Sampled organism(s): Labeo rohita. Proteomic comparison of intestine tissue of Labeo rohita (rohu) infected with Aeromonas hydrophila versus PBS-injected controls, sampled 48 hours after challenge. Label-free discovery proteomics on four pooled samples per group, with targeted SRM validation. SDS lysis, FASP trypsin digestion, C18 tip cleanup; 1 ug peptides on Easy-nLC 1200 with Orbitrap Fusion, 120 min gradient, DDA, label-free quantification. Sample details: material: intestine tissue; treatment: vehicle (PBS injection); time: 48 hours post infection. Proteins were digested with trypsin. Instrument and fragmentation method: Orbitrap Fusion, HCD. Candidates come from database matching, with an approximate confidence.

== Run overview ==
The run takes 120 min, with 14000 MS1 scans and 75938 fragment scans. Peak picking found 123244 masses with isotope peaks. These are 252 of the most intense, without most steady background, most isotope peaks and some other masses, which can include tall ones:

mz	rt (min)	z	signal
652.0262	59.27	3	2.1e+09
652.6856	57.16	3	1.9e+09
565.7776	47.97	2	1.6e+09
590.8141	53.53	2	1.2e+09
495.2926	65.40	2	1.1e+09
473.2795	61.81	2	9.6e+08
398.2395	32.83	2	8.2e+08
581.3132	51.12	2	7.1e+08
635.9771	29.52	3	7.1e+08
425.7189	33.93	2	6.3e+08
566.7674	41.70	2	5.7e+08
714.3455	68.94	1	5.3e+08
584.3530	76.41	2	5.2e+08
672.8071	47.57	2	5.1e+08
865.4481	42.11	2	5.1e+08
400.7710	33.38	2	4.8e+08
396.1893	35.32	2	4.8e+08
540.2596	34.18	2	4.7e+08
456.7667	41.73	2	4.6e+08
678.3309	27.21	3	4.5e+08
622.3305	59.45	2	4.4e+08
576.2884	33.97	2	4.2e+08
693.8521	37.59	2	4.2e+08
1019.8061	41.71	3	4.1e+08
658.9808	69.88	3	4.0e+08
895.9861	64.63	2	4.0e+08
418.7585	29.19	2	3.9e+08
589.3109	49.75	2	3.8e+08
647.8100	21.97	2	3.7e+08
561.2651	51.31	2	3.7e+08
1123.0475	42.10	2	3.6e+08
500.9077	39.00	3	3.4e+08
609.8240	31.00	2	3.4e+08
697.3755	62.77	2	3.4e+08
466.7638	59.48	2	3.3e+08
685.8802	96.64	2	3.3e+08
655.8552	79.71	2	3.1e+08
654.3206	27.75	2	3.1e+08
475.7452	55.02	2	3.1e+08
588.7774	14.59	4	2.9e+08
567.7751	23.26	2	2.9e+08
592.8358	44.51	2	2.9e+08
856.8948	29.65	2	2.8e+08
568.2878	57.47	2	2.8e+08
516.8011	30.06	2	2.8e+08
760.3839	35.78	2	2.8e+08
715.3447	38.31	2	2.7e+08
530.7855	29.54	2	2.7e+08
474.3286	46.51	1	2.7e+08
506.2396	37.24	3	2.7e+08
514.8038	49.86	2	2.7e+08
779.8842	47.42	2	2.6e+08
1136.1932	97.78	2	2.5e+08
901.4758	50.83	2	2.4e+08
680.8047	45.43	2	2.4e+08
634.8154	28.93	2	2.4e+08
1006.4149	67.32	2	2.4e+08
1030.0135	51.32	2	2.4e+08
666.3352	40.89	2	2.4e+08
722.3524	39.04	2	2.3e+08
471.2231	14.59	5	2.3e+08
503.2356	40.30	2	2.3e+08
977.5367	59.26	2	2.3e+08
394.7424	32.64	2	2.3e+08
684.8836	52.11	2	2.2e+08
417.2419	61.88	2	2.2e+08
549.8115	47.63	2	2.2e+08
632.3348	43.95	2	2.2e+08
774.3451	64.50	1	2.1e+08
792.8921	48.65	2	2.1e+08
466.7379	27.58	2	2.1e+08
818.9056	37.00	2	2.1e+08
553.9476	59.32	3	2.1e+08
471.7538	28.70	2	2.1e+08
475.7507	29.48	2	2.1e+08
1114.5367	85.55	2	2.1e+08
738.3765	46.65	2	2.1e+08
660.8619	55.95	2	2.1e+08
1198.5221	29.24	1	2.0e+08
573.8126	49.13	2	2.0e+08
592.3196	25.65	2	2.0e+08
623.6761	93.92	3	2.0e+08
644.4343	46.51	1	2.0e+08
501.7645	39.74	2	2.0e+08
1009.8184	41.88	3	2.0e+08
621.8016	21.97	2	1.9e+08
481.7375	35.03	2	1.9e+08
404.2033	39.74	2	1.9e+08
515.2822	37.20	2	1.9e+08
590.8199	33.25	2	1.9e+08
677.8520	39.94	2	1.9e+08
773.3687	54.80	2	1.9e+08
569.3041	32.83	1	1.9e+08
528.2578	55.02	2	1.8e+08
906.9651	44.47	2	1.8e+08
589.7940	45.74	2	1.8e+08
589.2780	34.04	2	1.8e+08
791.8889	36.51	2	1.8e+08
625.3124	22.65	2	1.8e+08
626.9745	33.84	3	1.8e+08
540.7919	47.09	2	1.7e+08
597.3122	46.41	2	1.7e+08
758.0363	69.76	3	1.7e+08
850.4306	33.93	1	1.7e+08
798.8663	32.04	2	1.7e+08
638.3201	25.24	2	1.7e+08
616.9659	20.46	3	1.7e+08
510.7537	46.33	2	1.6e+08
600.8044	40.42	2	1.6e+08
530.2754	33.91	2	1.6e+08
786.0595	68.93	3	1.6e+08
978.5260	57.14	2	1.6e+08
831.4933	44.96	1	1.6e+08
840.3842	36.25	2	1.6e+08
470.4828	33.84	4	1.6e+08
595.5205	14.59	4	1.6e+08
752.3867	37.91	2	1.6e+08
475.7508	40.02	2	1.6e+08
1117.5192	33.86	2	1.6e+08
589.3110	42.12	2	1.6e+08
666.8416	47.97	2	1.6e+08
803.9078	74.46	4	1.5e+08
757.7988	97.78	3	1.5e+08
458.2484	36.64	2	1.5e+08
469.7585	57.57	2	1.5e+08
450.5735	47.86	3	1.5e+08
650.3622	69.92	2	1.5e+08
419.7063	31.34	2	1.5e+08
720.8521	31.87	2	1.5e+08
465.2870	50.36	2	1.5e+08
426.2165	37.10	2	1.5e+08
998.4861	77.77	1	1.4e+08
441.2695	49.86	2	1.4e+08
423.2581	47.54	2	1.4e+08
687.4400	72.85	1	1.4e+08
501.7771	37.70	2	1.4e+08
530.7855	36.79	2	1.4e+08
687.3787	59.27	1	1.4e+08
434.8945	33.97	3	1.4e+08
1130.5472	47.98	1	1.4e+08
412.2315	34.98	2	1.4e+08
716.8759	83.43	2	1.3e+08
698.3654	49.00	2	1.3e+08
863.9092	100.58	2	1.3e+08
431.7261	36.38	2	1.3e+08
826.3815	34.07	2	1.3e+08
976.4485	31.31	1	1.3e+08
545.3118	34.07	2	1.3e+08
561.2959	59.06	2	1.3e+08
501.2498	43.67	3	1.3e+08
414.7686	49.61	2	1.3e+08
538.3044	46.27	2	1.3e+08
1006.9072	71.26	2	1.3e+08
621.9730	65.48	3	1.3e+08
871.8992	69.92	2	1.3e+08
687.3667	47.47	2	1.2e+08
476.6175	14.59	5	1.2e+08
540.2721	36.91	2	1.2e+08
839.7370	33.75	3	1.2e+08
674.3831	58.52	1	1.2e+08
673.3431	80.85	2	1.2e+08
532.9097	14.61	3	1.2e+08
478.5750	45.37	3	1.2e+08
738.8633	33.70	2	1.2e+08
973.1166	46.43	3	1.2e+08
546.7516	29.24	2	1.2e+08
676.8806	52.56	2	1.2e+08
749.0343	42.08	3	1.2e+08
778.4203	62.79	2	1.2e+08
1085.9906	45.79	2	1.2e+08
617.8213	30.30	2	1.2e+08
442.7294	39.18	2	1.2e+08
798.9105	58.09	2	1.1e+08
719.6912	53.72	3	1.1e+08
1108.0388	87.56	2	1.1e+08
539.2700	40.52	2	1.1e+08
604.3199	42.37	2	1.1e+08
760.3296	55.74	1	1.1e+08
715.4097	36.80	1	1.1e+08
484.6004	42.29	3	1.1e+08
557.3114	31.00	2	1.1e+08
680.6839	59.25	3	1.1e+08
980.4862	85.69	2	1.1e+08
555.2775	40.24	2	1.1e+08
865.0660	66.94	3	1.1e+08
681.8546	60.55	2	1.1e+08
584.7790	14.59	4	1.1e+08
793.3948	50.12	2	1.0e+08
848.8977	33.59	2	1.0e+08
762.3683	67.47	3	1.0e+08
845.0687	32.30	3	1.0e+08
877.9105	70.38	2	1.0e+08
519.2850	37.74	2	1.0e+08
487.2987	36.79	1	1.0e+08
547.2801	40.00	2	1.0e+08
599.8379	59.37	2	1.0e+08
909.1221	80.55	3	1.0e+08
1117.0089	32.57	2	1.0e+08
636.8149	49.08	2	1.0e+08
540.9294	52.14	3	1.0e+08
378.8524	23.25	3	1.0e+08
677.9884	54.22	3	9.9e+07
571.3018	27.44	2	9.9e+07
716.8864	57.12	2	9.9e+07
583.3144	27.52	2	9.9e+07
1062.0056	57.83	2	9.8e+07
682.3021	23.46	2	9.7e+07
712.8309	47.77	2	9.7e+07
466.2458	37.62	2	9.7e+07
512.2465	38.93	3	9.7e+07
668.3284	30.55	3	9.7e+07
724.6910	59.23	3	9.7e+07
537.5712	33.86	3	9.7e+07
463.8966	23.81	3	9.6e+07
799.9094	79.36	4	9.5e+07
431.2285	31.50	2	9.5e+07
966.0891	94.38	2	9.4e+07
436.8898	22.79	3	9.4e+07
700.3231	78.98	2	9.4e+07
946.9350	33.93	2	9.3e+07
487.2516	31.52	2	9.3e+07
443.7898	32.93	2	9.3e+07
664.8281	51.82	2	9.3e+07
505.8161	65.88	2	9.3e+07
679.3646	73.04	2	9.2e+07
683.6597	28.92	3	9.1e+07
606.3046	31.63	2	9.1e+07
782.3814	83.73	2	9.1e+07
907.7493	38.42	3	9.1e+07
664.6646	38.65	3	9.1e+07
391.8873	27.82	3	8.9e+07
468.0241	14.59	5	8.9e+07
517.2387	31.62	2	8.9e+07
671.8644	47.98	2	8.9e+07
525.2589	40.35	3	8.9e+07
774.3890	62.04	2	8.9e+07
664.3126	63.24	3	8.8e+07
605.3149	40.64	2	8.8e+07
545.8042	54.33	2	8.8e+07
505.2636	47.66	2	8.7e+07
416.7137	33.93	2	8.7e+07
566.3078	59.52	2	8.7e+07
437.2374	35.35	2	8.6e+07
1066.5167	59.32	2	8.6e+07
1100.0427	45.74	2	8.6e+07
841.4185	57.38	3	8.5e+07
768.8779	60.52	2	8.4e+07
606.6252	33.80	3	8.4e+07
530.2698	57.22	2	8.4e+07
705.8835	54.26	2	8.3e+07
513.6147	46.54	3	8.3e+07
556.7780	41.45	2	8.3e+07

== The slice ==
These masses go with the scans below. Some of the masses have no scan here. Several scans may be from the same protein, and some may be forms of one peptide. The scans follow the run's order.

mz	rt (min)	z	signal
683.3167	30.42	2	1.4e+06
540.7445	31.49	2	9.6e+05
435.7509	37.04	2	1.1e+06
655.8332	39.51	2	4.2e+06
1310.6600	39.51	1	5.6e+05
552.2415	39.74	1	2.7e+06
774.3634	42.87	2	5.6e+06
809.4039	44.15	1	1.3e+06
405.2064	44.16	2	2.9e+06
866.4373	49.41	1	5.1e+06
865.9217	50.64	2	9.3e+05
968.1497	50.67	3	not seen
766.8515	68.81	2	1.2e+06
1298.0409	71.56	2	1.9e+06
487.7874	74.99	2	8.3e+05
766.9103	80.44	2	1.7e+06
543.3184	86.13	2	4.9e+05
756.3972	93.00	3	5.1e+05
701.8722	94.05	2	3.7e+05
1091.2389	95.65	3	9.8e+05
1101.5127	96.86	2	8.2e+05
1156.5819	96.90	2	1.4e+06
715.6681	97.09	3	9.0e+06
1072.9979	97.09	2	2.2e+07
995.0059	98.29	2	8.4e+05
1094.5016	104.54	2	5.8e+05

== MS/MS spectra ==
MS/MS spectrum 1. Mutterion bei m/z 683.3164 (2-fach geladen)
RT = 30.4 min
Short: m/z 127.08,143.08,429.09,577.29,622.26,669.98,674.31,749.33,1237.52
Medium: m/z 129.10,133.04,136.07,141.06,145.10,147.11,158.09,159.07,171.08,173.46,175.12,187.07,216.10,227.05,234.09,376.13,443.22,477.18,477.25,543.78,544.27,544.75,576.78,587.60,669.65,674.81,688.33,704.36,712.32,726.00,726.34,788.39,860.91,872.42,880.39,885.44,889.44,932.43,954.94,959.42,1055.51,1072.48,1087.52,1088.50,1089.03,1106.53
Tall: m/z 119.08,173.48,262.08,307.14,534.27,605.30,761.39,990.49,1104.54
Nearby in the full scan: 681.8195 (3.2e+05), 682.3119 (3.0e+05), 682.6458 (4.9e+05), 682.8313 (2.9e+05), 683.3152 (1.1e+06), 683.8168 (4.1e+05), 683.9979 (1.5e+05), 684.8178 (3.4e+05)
Top candidate: TC[+57.0215]NTQGVAGGIC[+57.0215]K 0.99
From: Complement component C9 (A0A0D3MJA5)
What each peak is: 129.10 = y1-H2O+; 133.04 = imm(C(cam)); 147.11 = y1+; 216.10 = int(NT); 234.09 = a2+; 262.08 = b2+; 307.14 = y2+; 376.13 = b3+; 477.18 = b4+; 477.25 = y4+; 534.27 = y5+; 605.30 = y6+; 674.31 = parent-H2O++; 674.81 = parent-NH3++; 704.36 = y7+; 761.39 = y8+; 872.42 = y9-NH3+; 889.44 = y9+; 990.49 = y10+; 1087.52 = y11-NH3+; 1104.54 = y11+

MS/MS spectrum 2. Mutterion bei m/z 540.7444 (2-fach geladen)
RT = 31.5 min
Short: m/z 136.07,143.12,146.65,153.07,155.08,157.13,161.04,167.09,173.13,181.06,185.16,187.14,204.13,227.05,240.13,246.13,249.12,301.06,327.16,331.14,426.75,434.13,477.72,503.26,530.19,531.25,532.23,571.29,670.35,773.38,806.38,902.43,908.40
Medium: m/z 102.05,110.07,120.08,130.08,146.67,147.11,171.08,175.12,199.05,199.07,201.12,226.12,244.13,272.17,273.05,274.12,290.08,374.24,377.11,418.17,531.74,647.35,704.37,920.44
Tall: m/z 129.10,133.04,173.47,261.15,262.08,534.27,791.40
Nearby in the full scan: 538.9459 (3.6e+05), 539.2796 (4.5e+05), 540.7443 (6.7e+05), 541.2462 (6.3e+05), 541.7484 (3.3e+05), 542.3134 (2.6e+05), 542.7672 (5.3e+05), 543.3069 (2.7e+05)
Top candidate: C[+57.0215]ESGIC[+57.0215]INK 0.99
From: Complement component C9 (A0A0D3MJA5)
What each peak is: 102.05 = imm(E); 129.10 = y1-H2O+; 130.08 = y1-NH3+; 133.04 = a1+; 147.11 = y1+; 244.13 = y2-NH3+; 246.13 = int(IC[+57.0215]-CO); 261.15 = y2+; 262.08 = a2+; 274.12 = int(IC[+57.0215]); 290.08 = b2+; 331.14 = int(GIC[+57.0215]); 374.24 = y3+; 377.11 = b3+; 418.17 = int(SGIC[+57.0215]); 434.13 = b4+; 531.74 = parent-H2O++; 532.23 = parent-NH3++; 534.27 = y4+; 647.35 = y5+; 704.37 = y6+; 791.40 = y7+; 902.43 = y8-H2O+; 920.44 = y8+

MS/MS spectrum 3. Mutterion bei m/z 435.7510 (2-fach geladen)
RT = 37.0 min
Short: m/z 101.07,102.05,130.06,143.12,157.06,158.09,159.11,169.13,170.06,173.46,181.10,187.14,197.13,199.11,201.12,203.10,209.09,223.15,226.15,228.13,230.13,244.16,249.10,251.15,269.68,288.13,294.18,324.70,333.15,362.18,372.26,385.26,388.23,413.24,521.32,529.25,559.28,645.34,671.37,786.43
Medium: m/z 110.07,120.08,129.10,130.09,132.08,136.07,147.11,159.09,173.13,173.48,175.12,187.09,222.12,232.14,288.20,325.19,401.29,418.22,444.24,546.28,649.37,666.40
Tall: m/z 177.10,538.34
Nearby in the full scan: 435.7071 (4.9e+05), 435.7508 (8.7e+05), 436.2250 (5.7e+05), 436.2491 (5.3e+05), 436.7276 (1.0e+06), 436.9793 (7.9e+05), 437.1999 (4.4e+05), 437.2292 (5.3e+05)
Top candidate: unidentified

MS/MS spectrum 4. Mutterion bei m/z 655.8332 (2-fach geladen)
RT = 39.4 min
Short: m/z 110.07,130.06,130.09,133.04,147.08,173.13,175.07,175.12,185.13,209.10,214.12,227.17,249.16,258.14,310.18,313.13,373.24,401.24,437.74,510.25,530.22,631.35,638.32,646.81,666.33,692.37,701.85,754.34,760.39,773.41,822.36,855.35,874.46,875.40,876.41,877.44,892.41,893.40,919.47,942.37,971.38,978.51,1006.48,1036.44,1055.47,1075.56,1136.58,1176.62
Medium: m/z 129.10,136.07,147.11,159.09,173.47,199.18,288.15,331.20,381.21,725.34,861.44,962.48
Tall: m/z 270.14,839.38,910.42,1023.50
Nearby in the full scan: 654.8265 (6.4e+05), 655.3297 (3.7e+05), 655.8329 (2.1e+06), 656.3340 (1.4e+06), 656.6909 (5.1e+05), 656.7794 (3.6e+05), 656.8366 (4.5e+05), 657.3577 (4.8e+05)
Top candidate: SSIIANSQEAYK 0.99
From: 14-3-3 protein beta/alpha-A (H4Q32_017617, A0ABQ8LZ43)
What each peak is: 129.10 = y1-H2O+; 130.09 = y1-NH3+; 136.07 = imm(Y); 147.08 = a2+; 147.11 = y1+; 175.07 = b2+; 185.13 = int(IA); 199.18 = int(II-CO); 227.17 = int(II); 270.14 = b3-H2O+; 288.15 = b3+; 310.18 = y2+; 373.24 = a4+; 381.21 = y3+; 401.24 = b4+; 510.25 = y4+; 638.32 = y5+; 725.34 = y6+; 822.36 = y7-NH3+; 839.38 = y7+; 892.41 = y8-H2O+; 893.40 = y8-NH3+; 910.42 = y8+; 1006.48 = y9-NH3+; 1023.50 = y9+; 1136.58 = y10+
Probable second peptide in the scan: AHTLPATVTLTTESSPGKR (3+), giving 175.12 = y1+; 209.10 = b2+; 631.35 = y6+; 692.37 = b7+; 760.39 = y7+; 861.44 = y8+; 962.48 = y9+; 1075.56 = y10+; 1176.62 = y11+

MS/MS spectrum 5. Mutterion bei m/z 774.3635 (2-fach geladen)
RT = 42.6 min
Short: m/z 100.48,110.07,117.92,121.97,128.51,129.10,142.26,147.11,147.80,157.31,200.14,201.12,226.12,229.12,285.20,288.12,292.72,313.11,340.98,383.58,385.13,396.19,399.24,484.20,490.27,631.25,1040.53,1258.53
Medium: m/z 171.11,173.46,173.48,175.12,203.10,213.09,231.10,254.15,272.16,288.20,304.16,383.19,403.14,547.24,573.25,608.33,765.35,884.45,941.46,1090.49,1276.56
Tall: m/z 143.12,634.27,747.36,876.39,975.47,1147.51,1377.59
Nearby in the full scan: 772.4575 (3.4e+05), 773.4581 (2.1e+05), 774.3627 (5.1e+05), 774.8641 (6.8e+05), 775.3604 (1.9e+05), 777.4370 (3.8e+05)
Top candidate: AVTEGDVELSNEER 0.99
From: 14-3-3 protein beta/alpha-A (H4Q32_017617, A0ABQ8LZ43)
What each peak is: 143.12 = a2+; 171.11 = b2+; 175.12 = y1+; 201.12 = int(VT); 203.10 = int(TE-CO); 213.09 = int(TE-H2O); 229.12 = int(VE); 231.10 = int(TE); 254.15 = b3-H2O+; 272.16 = b3+; 288.12 = int(TEG); 304.16 = y2+; 383.19 = b4-H2O+; 403.14 = int(TEGD); 547.24 = y4+; 573.25 = b6+; 634.27 = y5+; 747.36 = y6+; 765.35 = parent-H2O++; 876.39 = y7+; 975.47 = y8+; 1090.49 = y9+; 1147.51 = y10+; 1276.56 = y11+; 1377.59 = y12+

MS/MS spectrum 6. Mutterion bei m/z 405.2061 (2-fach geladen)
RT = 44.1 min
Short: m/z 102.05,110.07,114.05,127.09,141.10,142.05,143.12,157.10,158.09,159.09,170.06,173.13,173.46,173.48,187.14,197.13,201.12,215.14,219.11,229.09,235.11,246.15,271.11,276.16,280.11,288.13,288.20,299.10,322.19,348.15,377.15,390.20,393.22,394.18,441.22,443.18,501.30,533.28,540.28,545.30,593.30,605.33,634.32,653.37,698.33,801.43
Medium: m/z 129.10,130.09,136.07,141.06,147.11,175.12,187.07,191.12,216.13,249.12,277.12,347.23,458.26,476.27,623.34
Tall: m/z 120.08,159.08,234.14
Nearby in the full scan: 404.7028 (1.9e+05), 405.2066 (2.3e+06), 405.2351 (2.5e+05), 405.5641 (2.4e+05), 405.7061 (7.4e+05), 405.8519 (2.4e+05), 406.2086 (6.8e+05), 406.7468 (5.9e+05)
Top candidate: DAFEISK 0.99
From: 14-3-3 protein beta/alpha-A (H4Q32_017617, A0ABQ8LZ43)
What each peak is: 102.05 = imm(E); 120.08 = imm(F); 129.10 = y1-H2O+; 130.09 = y1-NH3+; 147.11 = y1+; 159.08 = a2+; 173.13 = int(IS-CO); 187.07 = b2+; 191.12 = int(AF-CO); 201.12 = int(IS); 216.13 = y2-H2O+; 219.11 = int(AF); 234.14 = y2+; 249.12 = int(FE-CO); 277.12 = int(FE); 347.23 = y3+; 348.15 = int(AFE); 390.20 = int(FEI); 458.26 = y4-H2O+; 476.27 = y4+; 605.33 = y5-H2O+; 623.34 = y5+

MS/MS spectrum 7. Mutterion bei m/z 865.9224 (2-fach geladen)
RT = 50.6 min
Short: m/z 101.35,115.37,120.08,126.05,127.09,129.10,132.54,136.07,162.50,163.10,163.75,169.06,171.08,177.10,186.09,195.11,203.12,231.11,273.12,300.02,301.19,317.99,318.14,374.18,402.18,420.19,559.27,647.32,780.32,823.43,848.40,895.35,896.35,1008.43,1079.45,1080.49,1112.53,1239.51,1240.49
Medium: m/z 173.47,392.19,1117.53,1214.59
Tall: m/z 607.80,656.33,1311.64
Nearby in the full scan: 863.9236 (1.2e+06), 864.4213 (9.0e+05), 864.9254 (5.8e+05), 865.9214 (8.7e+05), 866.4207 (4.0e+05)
Top candidate: GFSGAPPPTATSVEEAGR 0.60
From: Solute carrier family 2, facilitated glucose transporter member 3 (H4Q32_006388, A0ABQ8LQW7), if the peptide is right
What each peak is: 120.08 = imm(F); 177.10 = a2+; 195.11 = int(PP); 392.19 = a5+; 402.18 = b5-H2O+; 420.19 = b5+; 559.27 = y11++; 607.80 = y12++; 647.32 = y13-H2O++; 656.33 = y13++; 848.40 = y8+; 1117.53 = y11+; 1214.59 = y12+; 1311.64 = y13+

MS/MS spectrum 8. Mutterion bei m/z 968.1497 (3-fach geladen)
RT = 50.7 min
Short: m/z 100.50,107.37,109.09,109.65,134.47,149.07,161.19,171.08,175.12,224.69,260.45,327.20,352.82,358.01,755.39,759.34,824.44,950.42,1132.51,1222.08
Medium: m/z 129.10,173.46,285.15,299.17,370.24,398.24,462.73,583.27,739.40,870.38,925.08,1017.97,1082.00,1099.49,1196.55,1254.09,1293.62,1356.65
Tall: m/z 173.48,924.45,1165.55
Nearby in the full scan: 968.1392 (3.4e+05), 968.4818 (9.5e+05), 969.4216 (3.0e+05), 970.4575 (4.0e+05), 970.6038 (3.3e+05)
Top candidate: not identified

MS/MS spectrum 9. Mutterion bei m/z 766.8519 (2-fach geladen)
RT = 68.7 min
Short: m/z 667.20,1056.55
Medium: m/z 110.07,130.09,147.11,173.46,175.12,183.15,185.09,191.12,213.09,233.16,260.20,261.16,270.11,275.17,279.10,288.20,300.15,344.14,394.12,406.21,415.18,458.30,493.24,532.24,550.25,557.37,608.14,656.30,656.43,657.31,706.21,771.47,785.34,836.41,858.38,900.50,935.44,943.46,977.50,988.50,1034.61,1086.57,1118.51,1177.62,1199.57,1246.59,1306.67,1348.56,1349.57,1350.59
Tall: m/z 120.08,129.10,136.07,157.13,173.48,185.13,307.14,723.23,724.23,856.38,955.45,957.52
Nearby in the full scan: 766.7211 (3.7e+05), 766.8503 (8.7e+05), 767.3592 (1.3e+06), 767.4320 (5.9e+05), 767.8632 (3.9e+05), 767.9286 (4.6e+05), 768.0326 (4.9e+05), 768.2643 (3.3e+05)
Top candidate: ALDDYVAEYSVC[+57.0215]K 0.99
From: Complement component C9 (A0A0D3MJA5)
What each peak is: 129.10 = y1-H2O+; 130.09 = y1-NH3+; 136.07 = imm(Y); 147.11 = y1+; 157.13 = a2+; 185.13 = b2+; 300.15 = b3+; 307.14 = y2+; 344.14 = int(LDD); 394.12 = int(DDY); 406.21 = y3+; 415.18 = b4+; 493.24 = y4+; 656.30 = y5+; 785.34 = y6+; 856.38 = y7+; 955.45 = y8+; 1118.51 = y9+; 1348.56 = y11+; 1349.57 = y11+ iso1

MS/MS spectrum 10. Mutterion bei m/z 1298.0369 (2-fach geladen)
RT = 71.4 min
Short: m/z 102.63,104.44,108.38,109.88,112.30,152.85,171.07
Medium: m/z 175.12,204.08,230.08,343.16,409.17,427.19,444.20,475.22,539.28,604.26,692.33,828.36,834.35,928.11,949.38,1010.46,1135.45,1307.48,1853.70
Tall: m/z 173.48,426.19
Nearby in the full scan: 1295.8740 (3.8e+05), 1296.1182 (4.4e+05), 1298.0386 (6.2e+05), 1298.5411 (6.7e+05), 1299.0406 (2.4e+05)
Top candidate: DNLTLWTSDNQGDGEDTEEGREN 0.90
From: 14-3-3 protein beta/alpha-A (H4Q32_017617, A0ABQ8LZ43)
What each peak is: 230.08 = b2+; 343.16 = b3+; 426.19 = b4-H2O+; 427.19 = b4-NH3+; 444.20 = b4+; 475.22 = y4+; 539.28 = b5-H2O+; 604.26 = y5+; 834.35 = y7+; 949.38 = y8+; 1135.45 = y10+; 1307.48 = y12+

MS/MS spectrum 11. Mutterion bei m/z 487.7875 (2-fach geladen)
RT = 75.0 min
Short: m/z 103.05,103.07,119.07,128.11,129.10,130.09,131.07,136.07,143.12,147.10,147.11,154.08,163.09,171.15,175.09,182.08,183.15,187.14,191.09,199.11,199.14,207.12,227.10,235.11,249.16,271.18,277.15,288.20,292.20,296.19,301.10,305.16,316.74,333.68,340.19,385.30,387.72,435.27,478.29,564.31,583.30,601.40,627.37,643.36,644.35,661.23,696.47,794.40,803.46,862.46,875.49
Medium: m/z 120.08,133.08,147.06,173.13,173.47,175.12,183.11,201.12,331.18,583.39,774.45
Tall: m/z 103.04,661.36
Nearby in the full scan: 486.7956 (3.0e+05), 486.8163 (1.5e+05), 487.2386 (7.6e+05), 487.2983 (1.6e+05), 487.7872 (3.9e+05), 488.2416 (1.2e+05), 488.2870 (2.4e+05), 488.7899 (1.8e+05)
Top candidate: VTIPELFR 0.99
From: Solute carrier family 2, facilitated glucose transporter member 3 (H4Q32_006388, A0ABQ8LQW7)
What each peak is: 120.08 = imm(F); 173.13 = a2+; 175.12 = y1+; 183.11 = b2-H2O+; 199.11 = int(PE-CO); 201.12 = b2+; 227.10 = int(PE); 296.19 = b3-H2O+; 305.16 = y2-NH3+; 331.18 = y5++; 340.19 = int(IPE); 387.72 = y6++; 435.27 = y3+; 564.31 = y4+; 661.36 = y5+; 774.45 = y6+; 875.49 = y7+

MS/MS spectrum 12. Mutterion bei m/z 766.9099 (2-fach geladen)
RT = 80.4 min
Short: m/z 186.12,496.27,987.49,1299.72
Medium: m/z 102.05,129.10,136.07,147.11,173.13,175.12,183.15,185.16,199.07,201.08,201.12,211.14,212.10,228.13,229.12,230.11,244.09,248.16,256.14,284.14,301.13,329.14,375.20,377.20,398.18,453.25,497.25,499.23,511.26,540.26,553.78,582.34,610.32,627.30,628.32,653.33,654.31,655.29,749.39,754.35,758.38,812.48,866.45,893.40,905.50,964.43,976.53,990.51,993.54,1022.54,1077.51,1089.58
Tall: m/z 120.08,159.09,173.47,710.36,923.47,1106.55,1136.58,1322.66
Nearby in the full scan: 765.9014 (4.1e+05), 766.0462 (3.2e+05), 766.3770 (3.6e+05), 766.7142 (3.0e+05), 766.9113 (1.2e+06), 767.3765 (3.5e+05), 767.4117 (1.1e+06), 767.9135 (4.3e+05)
Top candidate: LPWNVGVLNYETK 0.99
From: Complement component C9 (A0A0D3MJA5)
What each peak is: 102.05 = imm(E); 129.10 = y1-H2O+; 136.07 = imm(Y); 147.11 = y1+; 159.09 = imm(W); 183.15 = a2+; 211.14 = b2+; 228.13 = int(LN); 248.16 = y2+; 256.14 = int(PW-CO); 284.14 = int(PW); 301.13 = int(WN); 377.20 = y3+; 398.18 = int(PWN); 497.25 = int(PWNV); 511.26 = b4+; 540.26 = y4+; 582.34 = a5+; 610.32 = b5+; 653.33 = y11-NH3++; 654.31 = y5+; 710.36 = y12++; 749.39 = b7-NH3+; 758.38 = parent-NH3++; 866.45 = y7+; 923.47 = y8+; 976.53 = b9-NH3+; 993.54 = b9+; 1022.54 = y9+; 1136.58 = y10+; 1322.66 = y11+

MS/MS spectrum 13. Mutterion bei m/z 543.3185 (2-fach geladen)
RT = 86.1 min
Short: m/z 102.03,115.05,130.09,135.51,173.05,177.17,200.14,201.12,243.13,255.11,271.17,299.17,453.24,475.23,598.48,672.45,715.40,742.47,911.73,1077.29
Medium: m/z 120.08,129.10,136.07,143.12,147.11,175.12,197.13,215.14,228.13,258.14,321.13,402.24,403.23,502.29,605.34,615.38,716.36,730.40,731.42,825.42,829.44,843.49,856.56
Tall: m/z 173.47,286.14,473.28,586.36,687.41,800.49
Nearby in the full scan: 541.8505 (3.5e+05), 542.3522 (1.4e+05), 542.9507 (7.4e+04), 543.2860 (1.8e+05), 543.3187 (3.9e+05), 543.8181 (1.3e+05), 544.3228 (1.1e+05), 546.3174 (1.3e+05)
Top candidate: DGILTLAGLGR 0.99
From: Synembryn (ROHU_026461, A0A498MMS1)
What each peak is: 173.05 = b2+; 175.12 = y1+; 228.13 = int(GLG); 258.14 = a3+; 286.14 = b3+; 299.17 = int(AGLG); 402.24 = y4+; 473.28 = y5+; 586.36 = y6+; 687.41 = y7+; 800.49 = y8+

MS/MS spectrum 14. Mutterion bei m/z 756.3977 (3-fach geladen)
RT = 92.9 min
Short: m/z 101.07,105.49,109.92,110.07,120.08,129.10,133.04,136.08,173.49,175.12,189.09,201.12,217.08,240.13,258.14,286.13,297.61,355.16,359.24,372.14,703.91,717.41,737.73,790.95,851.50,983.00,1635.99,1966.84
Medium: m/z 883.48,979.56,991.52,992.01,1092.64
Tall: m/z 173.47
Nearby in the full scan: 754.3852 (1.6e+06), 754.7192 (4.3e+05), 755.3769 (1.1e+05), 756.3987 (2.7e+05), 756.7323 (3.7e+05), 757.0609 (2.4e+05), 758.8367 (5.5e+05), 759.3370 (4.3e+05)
Top candidate: DGISEGQFNQVLQHELLAIR 0.90
From: Protein argonaute-2 (H4Q32_006155, A0ABQ8LR34)
What each peak is: 101.07 = imm(Q); 110.07 = imm(H); 120.08 = imm(F); 175.12 = y1+; 189.09 = int(SE-CO); 201.12 = int(IS); 217.08 = int(SE); 258.14 = a3+; 286.13 = b3+; 355.16 = b4-H2O+; 359.24 = y3+; 717.41 = y12++; 790.95 = y13++; 851.50 = y7+; 883.48 = y15++; 979.56 = y8+; 983.00 = y17-NH3++; 991.52 = y17++; 992.01 = y17++ iso1; 1092.64 = y9+

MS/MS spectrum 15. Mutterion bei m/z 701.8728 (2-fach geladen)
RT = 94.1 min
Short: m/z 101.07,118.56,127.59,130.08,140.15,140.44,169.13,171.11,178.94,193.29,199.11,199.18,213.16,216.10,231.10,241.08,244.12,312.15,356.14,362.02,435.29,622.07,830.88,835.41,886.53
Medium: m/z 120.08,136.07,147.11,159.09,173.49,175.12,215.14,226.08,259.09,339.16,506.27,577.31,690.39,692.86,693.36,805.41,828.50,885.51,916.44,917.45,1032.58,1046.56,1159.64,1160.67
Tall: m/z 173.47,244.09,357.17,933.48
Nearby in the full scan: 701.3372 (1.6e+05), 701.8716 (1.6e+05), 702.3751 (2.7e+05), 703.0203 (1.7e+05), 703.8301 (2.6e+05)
Top candidate: QDIIQDLATMVR 0.99
From: Protein argonaute-2 (H4Q32_006155, A0ABQ8LR34)
What each peak is: 101.07 = a1+; 175.12 = y1+; 216.10 = a2+; 226.08 = b2-H2O+; 244.09 = b2+; 339.16 = b3-H2O+; 357.17 = b3+; 506.27 = y4+; 577.31 = y5+; 690.39 = y6+; 692.86 = parent-H2O++; 805.41 = y7+; 916.44 = y8-NH3+; 917.45 = y8-NH3+ iso1; 933.48 = y8+; 1046.56 = y9+; 1159.64 = y10+

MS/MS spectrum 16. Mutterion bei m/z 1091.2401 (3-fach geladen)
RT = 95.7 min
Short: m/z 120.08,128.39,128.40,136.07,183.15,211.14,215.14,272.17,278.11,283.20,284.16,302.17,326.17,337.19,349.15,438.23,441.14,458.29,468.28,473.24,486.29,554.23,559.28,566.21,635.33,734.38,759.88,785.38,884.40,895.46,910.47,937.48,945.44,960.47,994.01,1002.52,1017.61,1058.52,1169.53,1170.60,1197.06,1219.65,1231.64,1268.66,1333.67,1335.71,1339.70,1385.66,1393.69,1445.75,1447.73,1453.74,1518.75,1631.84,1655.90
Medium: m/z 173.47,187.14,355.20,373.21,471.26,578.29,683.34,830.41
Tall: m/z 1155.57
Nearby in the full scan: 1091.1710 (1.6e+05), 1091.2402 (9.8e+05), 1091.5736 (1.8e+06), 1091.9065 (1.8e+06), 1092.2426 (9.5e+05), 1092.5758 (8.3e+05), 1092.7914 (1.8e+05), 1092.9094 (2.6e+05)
Top candidate: TISALPALIHSDPEPIYNAIPLDFPDAQPR 0.99
From: Complement component C9 (A0A0D3MJA5)
What each peak is: 120.08 = imm(F); 136.07 = imm(Y); 183.15 = int(LP-CO); 187.14 = a2+; 211.14 = int(LP); 215.14 = b2+; 272.17 = y2+; 278.11 = int(YN); 284.16 = b3-H2O+; 302.17 = b3+; 326.17 = int(PLD); 349.15 = int(YNA); 355.20 = b4-H2O+; 373.21 = b4+; 458.29 = a5+; 468.28 = b5-H2O+; 471.26 = y4+; 473.24 = int(PLDF); 486.29 = b5+; 559.28 = int(PIYNA); 578.29 = y10++; 683.34 = y6+; 830.41 = y7+; 945.44 = y8+; 994.01 = b19-NH3++; 1002.52 = b19++; 1017.61 = b10+; 1058.52 = y9+; 1155.57 = y10+; 1219.65 = b12+; 1268.66 = y11+; 1339.70 = y12+; 1393.69 = y25++; 1445.75 = b14+; 1453.74 = y13+; 1655.90 = b16+

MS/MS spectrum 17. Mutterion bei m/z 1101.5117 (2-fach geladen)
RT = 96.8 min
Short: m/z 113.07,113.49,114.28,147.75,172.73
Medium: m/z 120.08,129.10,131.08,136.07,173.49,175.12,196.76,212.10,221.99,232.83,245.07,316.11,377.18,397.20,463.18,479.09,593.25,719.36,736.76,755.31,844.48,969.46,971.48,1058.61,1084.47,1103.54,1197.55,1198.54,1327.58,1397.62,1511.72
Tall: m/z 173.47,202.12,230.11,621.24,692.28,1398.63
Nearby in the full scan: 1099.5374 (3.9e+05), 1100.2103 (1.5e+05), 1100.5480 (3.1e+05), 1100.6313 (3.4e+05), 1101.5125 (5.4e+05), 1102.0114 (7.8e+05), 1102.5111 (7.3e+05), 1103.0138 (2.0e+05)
Top candidate: [+57.0215]-TAFDEAIAELDSLNEESYK 0.75
From: 14-3-3 protein beta/alpha-A (H4Q32_017617, A0ABQ8LZ43), if the peptide is right
What each peak is: 120.08 = imm(F); 129.10 = y1-H2O+; 131.08 = a1+; 136.07 = imm(Y); 202.12 = a2+; 212.10 = b2-H2O+; 230.11 = b2+; 245.07 = int(DE); 316.11 = int(DEA); 377.18 = b3+; 397.20 = y3+; 463.18 = int(AFDE); 593.25 = a5+; 621.24 = b5+; 692.28 = b6+; 969.46 = y8+; 1084.47 = y9+; 1197.55 = y10+; 1397.62 = y12+

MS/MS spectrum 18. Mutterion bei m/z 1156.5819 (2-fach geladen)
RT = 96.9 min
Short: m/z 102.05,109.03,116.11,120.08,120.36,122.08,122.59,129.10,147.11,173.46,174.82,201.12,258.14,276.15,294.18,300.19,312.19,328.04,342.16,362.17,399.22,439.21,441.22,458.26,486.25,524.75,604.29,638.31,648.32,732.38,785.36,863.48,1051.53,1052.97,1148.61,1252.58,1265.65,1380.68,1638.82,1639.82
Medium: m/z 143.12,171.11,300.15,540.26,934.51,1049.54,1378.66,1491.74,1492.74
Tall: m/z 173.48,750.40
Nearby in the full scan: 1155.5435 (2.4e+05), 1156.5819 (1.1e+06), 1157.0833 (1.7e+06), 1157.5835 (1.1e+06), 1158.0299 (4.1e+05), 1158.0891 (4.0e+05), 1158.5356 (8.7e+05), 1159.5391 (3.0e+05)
Top candidate: GLEVSSTFLDDVDALPLTYEK 0.99
From: Complement component C9 (A0A0D3MJA5)
What each peak is: 102.05 = imm(E); 120.08 = imm(F); 129.10 = y1-H2O+; 143.12 = a2+; 147.11 = y1+; 171.11 = b2+; 258.14 = y2-H2O+; 276.15 = y2+; 294.18 = int(PLT-H2O); 300.15 = b3+; 312.19 = int(PLT); 399.22 = b4+; 439.21 = y3+; 458.26 = a5+; 486.25 = b5+; 540.26 = y4+; 604.29 = int(PLTYE); 750.40 = y6+; 863.48 = y7+; 934.51 = y8+; 1049.54 = y9+; 1148.61 = y10+; 1378.66 = y12+; 1491.74 = y13+; 1492.74 = y13+ iso1; 1638.82 = y14+; 1639.82 = y14+ iso1

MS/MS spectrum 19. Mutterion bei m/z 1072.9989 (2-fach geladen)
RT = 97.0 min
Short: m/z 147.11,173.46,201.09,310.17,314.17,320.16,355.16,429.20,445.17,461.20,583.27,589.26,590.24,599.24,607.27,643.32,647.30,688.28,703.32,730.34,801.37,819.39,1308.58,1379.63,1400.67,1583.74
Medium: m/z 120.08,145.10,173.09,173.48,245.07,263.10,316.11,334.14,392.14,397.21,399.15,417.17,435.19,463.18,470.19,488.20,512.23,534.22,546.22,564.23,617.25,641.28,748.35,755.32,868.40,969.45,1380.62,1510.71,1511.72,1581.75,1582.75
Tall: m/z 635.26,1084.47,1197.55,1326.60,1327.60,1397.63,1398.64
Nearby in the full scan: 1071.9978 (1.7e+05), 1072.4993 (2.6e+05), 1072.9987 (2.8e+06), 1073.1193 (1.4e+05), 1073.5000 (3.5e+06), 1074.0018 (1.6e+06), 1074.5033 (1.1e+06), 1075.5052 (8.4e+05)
Top candidate: TAFDEAIAELDSLNEESYK 0.99
From: 14-3-3 protein beta/alpha-A (H4Q32_017617, A0ABQ8LZ43)
What each peak is: 120.08 = imm(F); 145.10 = a2+; 147.11 = y1+; 173.09 = b2+; 201.09 = int(EA); 245.07 = int(DE); 263.10 = int(FD); 310.17 = y2+; 314.17 = int(EAI); 316.11 = int(DEA); 320.16 = b3+; 334.14 = int(AFD); 392.14 = int(FDE); 397.21 = y3+; 429.20 = int(DEAI); 435.19 = b4+; 463.18 = int(AFDE); 546.22 = b5-H2O+; 564.23 = b5+; 607.27 = a6+; 617.25 = b6-H2O+; 635.26 = b6+; 730.34 = b7-H2O+; 748.35 = b7+; 801.37 = b8-H2O+; 819.39 = b8+; 969.45 = y8+; 1084.47 = y9+; 1197.55 = y10+; 1308.58 = y11-H2O+; 1326.60 = y11+; 1327.60 = y11+ iso1; 1379.63 = y12-H2O+; 1380.62 = y12-NH3+; 1397.63 = y12+; 1398.64 = y12+ iso1; 1510.71 = y13+; 1511.72 = y13+ iso1; 1581.75 = y14+; 1582.75 = y14+ iso1

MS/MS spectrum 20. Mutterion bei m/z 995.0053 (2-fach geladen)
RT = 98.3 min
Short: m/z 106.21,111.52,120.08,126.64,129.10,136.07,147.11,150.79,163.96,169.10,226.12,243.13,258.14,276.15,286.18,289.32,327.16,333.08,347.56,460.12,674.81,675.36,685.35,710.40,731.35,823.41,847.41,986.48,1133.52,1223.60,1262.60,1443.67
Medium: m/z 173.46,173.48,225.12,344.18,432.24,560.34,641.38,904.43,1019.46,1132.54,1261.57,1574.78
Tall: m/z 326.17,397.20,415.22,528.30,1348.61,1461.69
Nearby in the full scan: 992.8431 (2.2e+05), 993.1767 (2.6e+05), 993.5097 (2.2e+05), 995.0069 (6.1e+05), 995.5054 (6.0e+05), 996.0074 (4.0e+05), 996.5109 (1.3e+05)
Top candidate: [+42.0106]-SLTAILSEIDGGDDKGVEK 0.99
From: Synembryn (ROHU_026461, A0A498MMS1)
What each peak is: 129.10 = y1-H2O+; 147.11 = y1+; 225.12 = b2-H2O+; 243.13 = b2+; 258.14 = y2-H2O+; 276.15 = y2+; 326.17 = b3-H2O+; 344.18 = b3+; 397.20 = b4-H2O+; 415.22 = b4+; 432.24 = y4+; 528.30 = b5+; 560.34 = y5+; 641.38 = b6+; 674.81 = y13++; 675.36 = y6+; 710.40 = b7-H2O+; 731.35 = y14++; 823.41 = y16++; 847.41 = y8+; 904.43 = y9+; 986.48 = parent-NH3++; 1019.46 = y10+; 1132.54 = y11+; 1261.57 = y12+; 1348.61 = y13+; 1443.67 = y14-H2O+; 1461.69 = y14+; 1574.78 = y15+

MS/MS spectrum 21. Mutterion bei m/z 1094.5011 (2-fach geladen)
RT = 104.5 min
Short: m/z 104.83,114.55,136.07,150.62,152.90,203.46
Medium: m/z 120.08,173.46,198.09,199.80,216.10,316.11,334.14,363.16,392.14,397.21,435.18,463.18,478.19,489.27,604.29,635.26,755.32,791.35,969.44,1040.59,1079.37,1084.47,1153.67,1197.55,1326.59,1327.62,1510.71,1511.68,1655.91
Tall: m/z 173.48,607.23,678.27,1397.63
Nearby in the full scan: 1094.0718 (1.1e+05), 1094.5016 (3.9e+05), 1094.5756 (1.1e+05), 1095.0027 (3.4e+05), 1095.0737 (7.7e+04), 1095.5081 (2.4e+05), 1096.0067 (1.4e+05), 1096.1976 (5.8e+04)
Compared with scan 19, the neutral mass is about 43.00 Da heavier. Recurring here: that scan's y3+, y8+, y9+, y10+, y11+, y12+ and y13+. Shifted by that mass: that scan's b2+ to 216.10, b3+ to 363.16, b4+ to 478.19, b5+ to 607.23, b6+ to 678.27.
Top candidate: [+43.0058]-TAFDEAIAELDSLNEESYK 0.90
From: 14-3-3 protein beta/alpha-A (H4Q32_017617, A0ABQ8LZ43)
What each peak is: 120.08 = imm(F); 136.07 = imm(Y); 198.09 = b2-H2O+; 216.10 = b2+; 316.11 = int(DEA); 334.14 = int(AFD); 363.16 = b3+; 392.14 = int(FDE); 397.21 = y3+; 463.18 = int(AFDE); 478.19 = b4+; 607.23 = b5+; 678.27 = b6+; 791.35 = b7+; 969.44 = y8+; 1084.47 = y9+; 1197.55 = y10+; 1326.59 = y11+; 1397.63 = y12+; 1510.71 = y13+

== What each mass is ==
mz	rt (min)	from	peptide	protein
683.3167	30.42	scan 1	TC[+57.0215]NTQGVAGGIC[+57.0215]K	Complement component C9 (A0A0D3MJA5)
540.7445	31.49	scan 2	C[+57.0215]ESGIC[+57.0215]INK	Complement component C9 (A0A0D3MJA5)
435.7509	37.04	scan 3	unknown	-
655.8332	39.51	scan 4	SSIIANSQEAYK	14-3-3 protein beta/alpha-A (A0ABQ8LZ43)
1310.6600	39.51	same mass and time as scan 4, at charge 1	SSIIANSQEAYK	14-3-3 protein beta/alpha-A (A0ABQ8LZ43)
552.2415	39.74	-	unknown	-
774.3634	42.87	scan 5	AVTEGDVELSNEER	14-3-3 protein beta/alpha-A (A0ABQ8LZ43)
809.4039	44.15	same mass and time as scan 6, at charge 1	DAFEISK	14-3-3 protein beta/alpha-A (A0ABQ8LZ43)
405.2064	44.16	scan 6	DAFEISK	14-3-3 protein beta/alpha-A (A0ABQ8LZ43)
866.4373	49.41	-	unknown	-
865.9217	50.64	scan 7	GFSGAPPPTATSVEEAGR (uncertain)	Solute carrier family 2, facilitated glucose transporter member 3 (A0ABQ8LQW7), if the peptide is right
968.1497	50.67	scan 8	unknown	-
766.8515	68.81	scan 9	ALDDYVAEYSVC[+57.0215]K	Complement component C9 (A0A0D3MJA5)
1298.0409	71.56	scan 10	DNLTLWTSDNQGDGEDTEEGREN	14-3-3 protein beta/alpha-A (A0ABQ8LZ43)
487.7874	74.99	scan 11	VTIPELFR	Solute carrier family 2, facilitated glucose transporter member 3 (A0ABQ8LQW7)
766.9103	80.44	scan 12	LPWNVGVLNYETK	Complement component C9 (A0A0D3MJA5)
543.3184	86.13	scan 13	DGILTLAGLGR	Synembryn (A0A498MMS1)
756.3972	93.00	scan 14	DGISEGQFNQVLQHELLAIR	Protein argonaute-2 (A0ABQ8LR34)
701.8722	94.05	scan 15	QDIIQDLATMVR	Protein argonaute-2 (A0ABQ8LR34)
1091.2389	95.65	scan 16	TISALPALIHSDPEPIYNAIPLDFPDAQPR	Complement component C9 (A0A0D3MJA5)
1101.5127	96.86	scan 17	[+57.0215]-TAFDEAIAELDSLNEESYK (uncertain)	14-3-3 protein beta/alpha-A (A0ABQ8LZ43), if the peptide is right
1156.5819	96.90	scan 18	GLEVSSTFLDDVDALPLTYEK	Complement component C9 (A0A0D3MJA5)
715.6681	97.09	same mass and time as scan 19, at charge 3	TAFDEAIAELDSLNEESYK	14-3-3 protein beta/alpha-A (A0ABQ8LZ43)
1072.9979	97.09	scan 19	TAFDEAIAELDSLNEESYK	14-3-3 protein beta/alpha-A (A0ABQ8LZ43)
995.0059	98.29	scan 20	[+42.0106]-SLTAILSEIDGGDDKGVEK	Synembryn (A0A498MMS1)
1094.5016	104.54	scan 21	[+43.0058]-TAFDEAIAELDSLNEESYK	14-3-3 protein beta/alpha-A (A0ABQ8LZ43)

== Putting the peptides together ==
- Scans 1, 2, 9, 12, 16 and 18: 6 peptides of Complement component C9 (A0A0D3MJA5). These scans cover residues 110-118, 199-211, 378-398, 529-558, 565-577 and 645-657 of its 666 residues.
- Scans 4, 5, 6, 10, 19 and 21: 5 peptides of 14-3-3 protein beta/alpha-A (H4Q32_017617, A0ABQ8LZ43). These scans cover residues 106-119, 217-235, 272-290 and 301-323 of its 323 residues. Scan 17 may belong here too.
- Scans 13 and 20: 2 peptides of Synembryn (ROHU_026461, A0A498MMS1). These scans cover residues 2-20 and 87-97 of its 294 residues.
- Scans 14 and 15: 2 peptides of Protein argonaute-2 (H4Q32_006155, A0ABQ8LR34). These scans cover residues 567-578 and 600-619 of its 772 residues.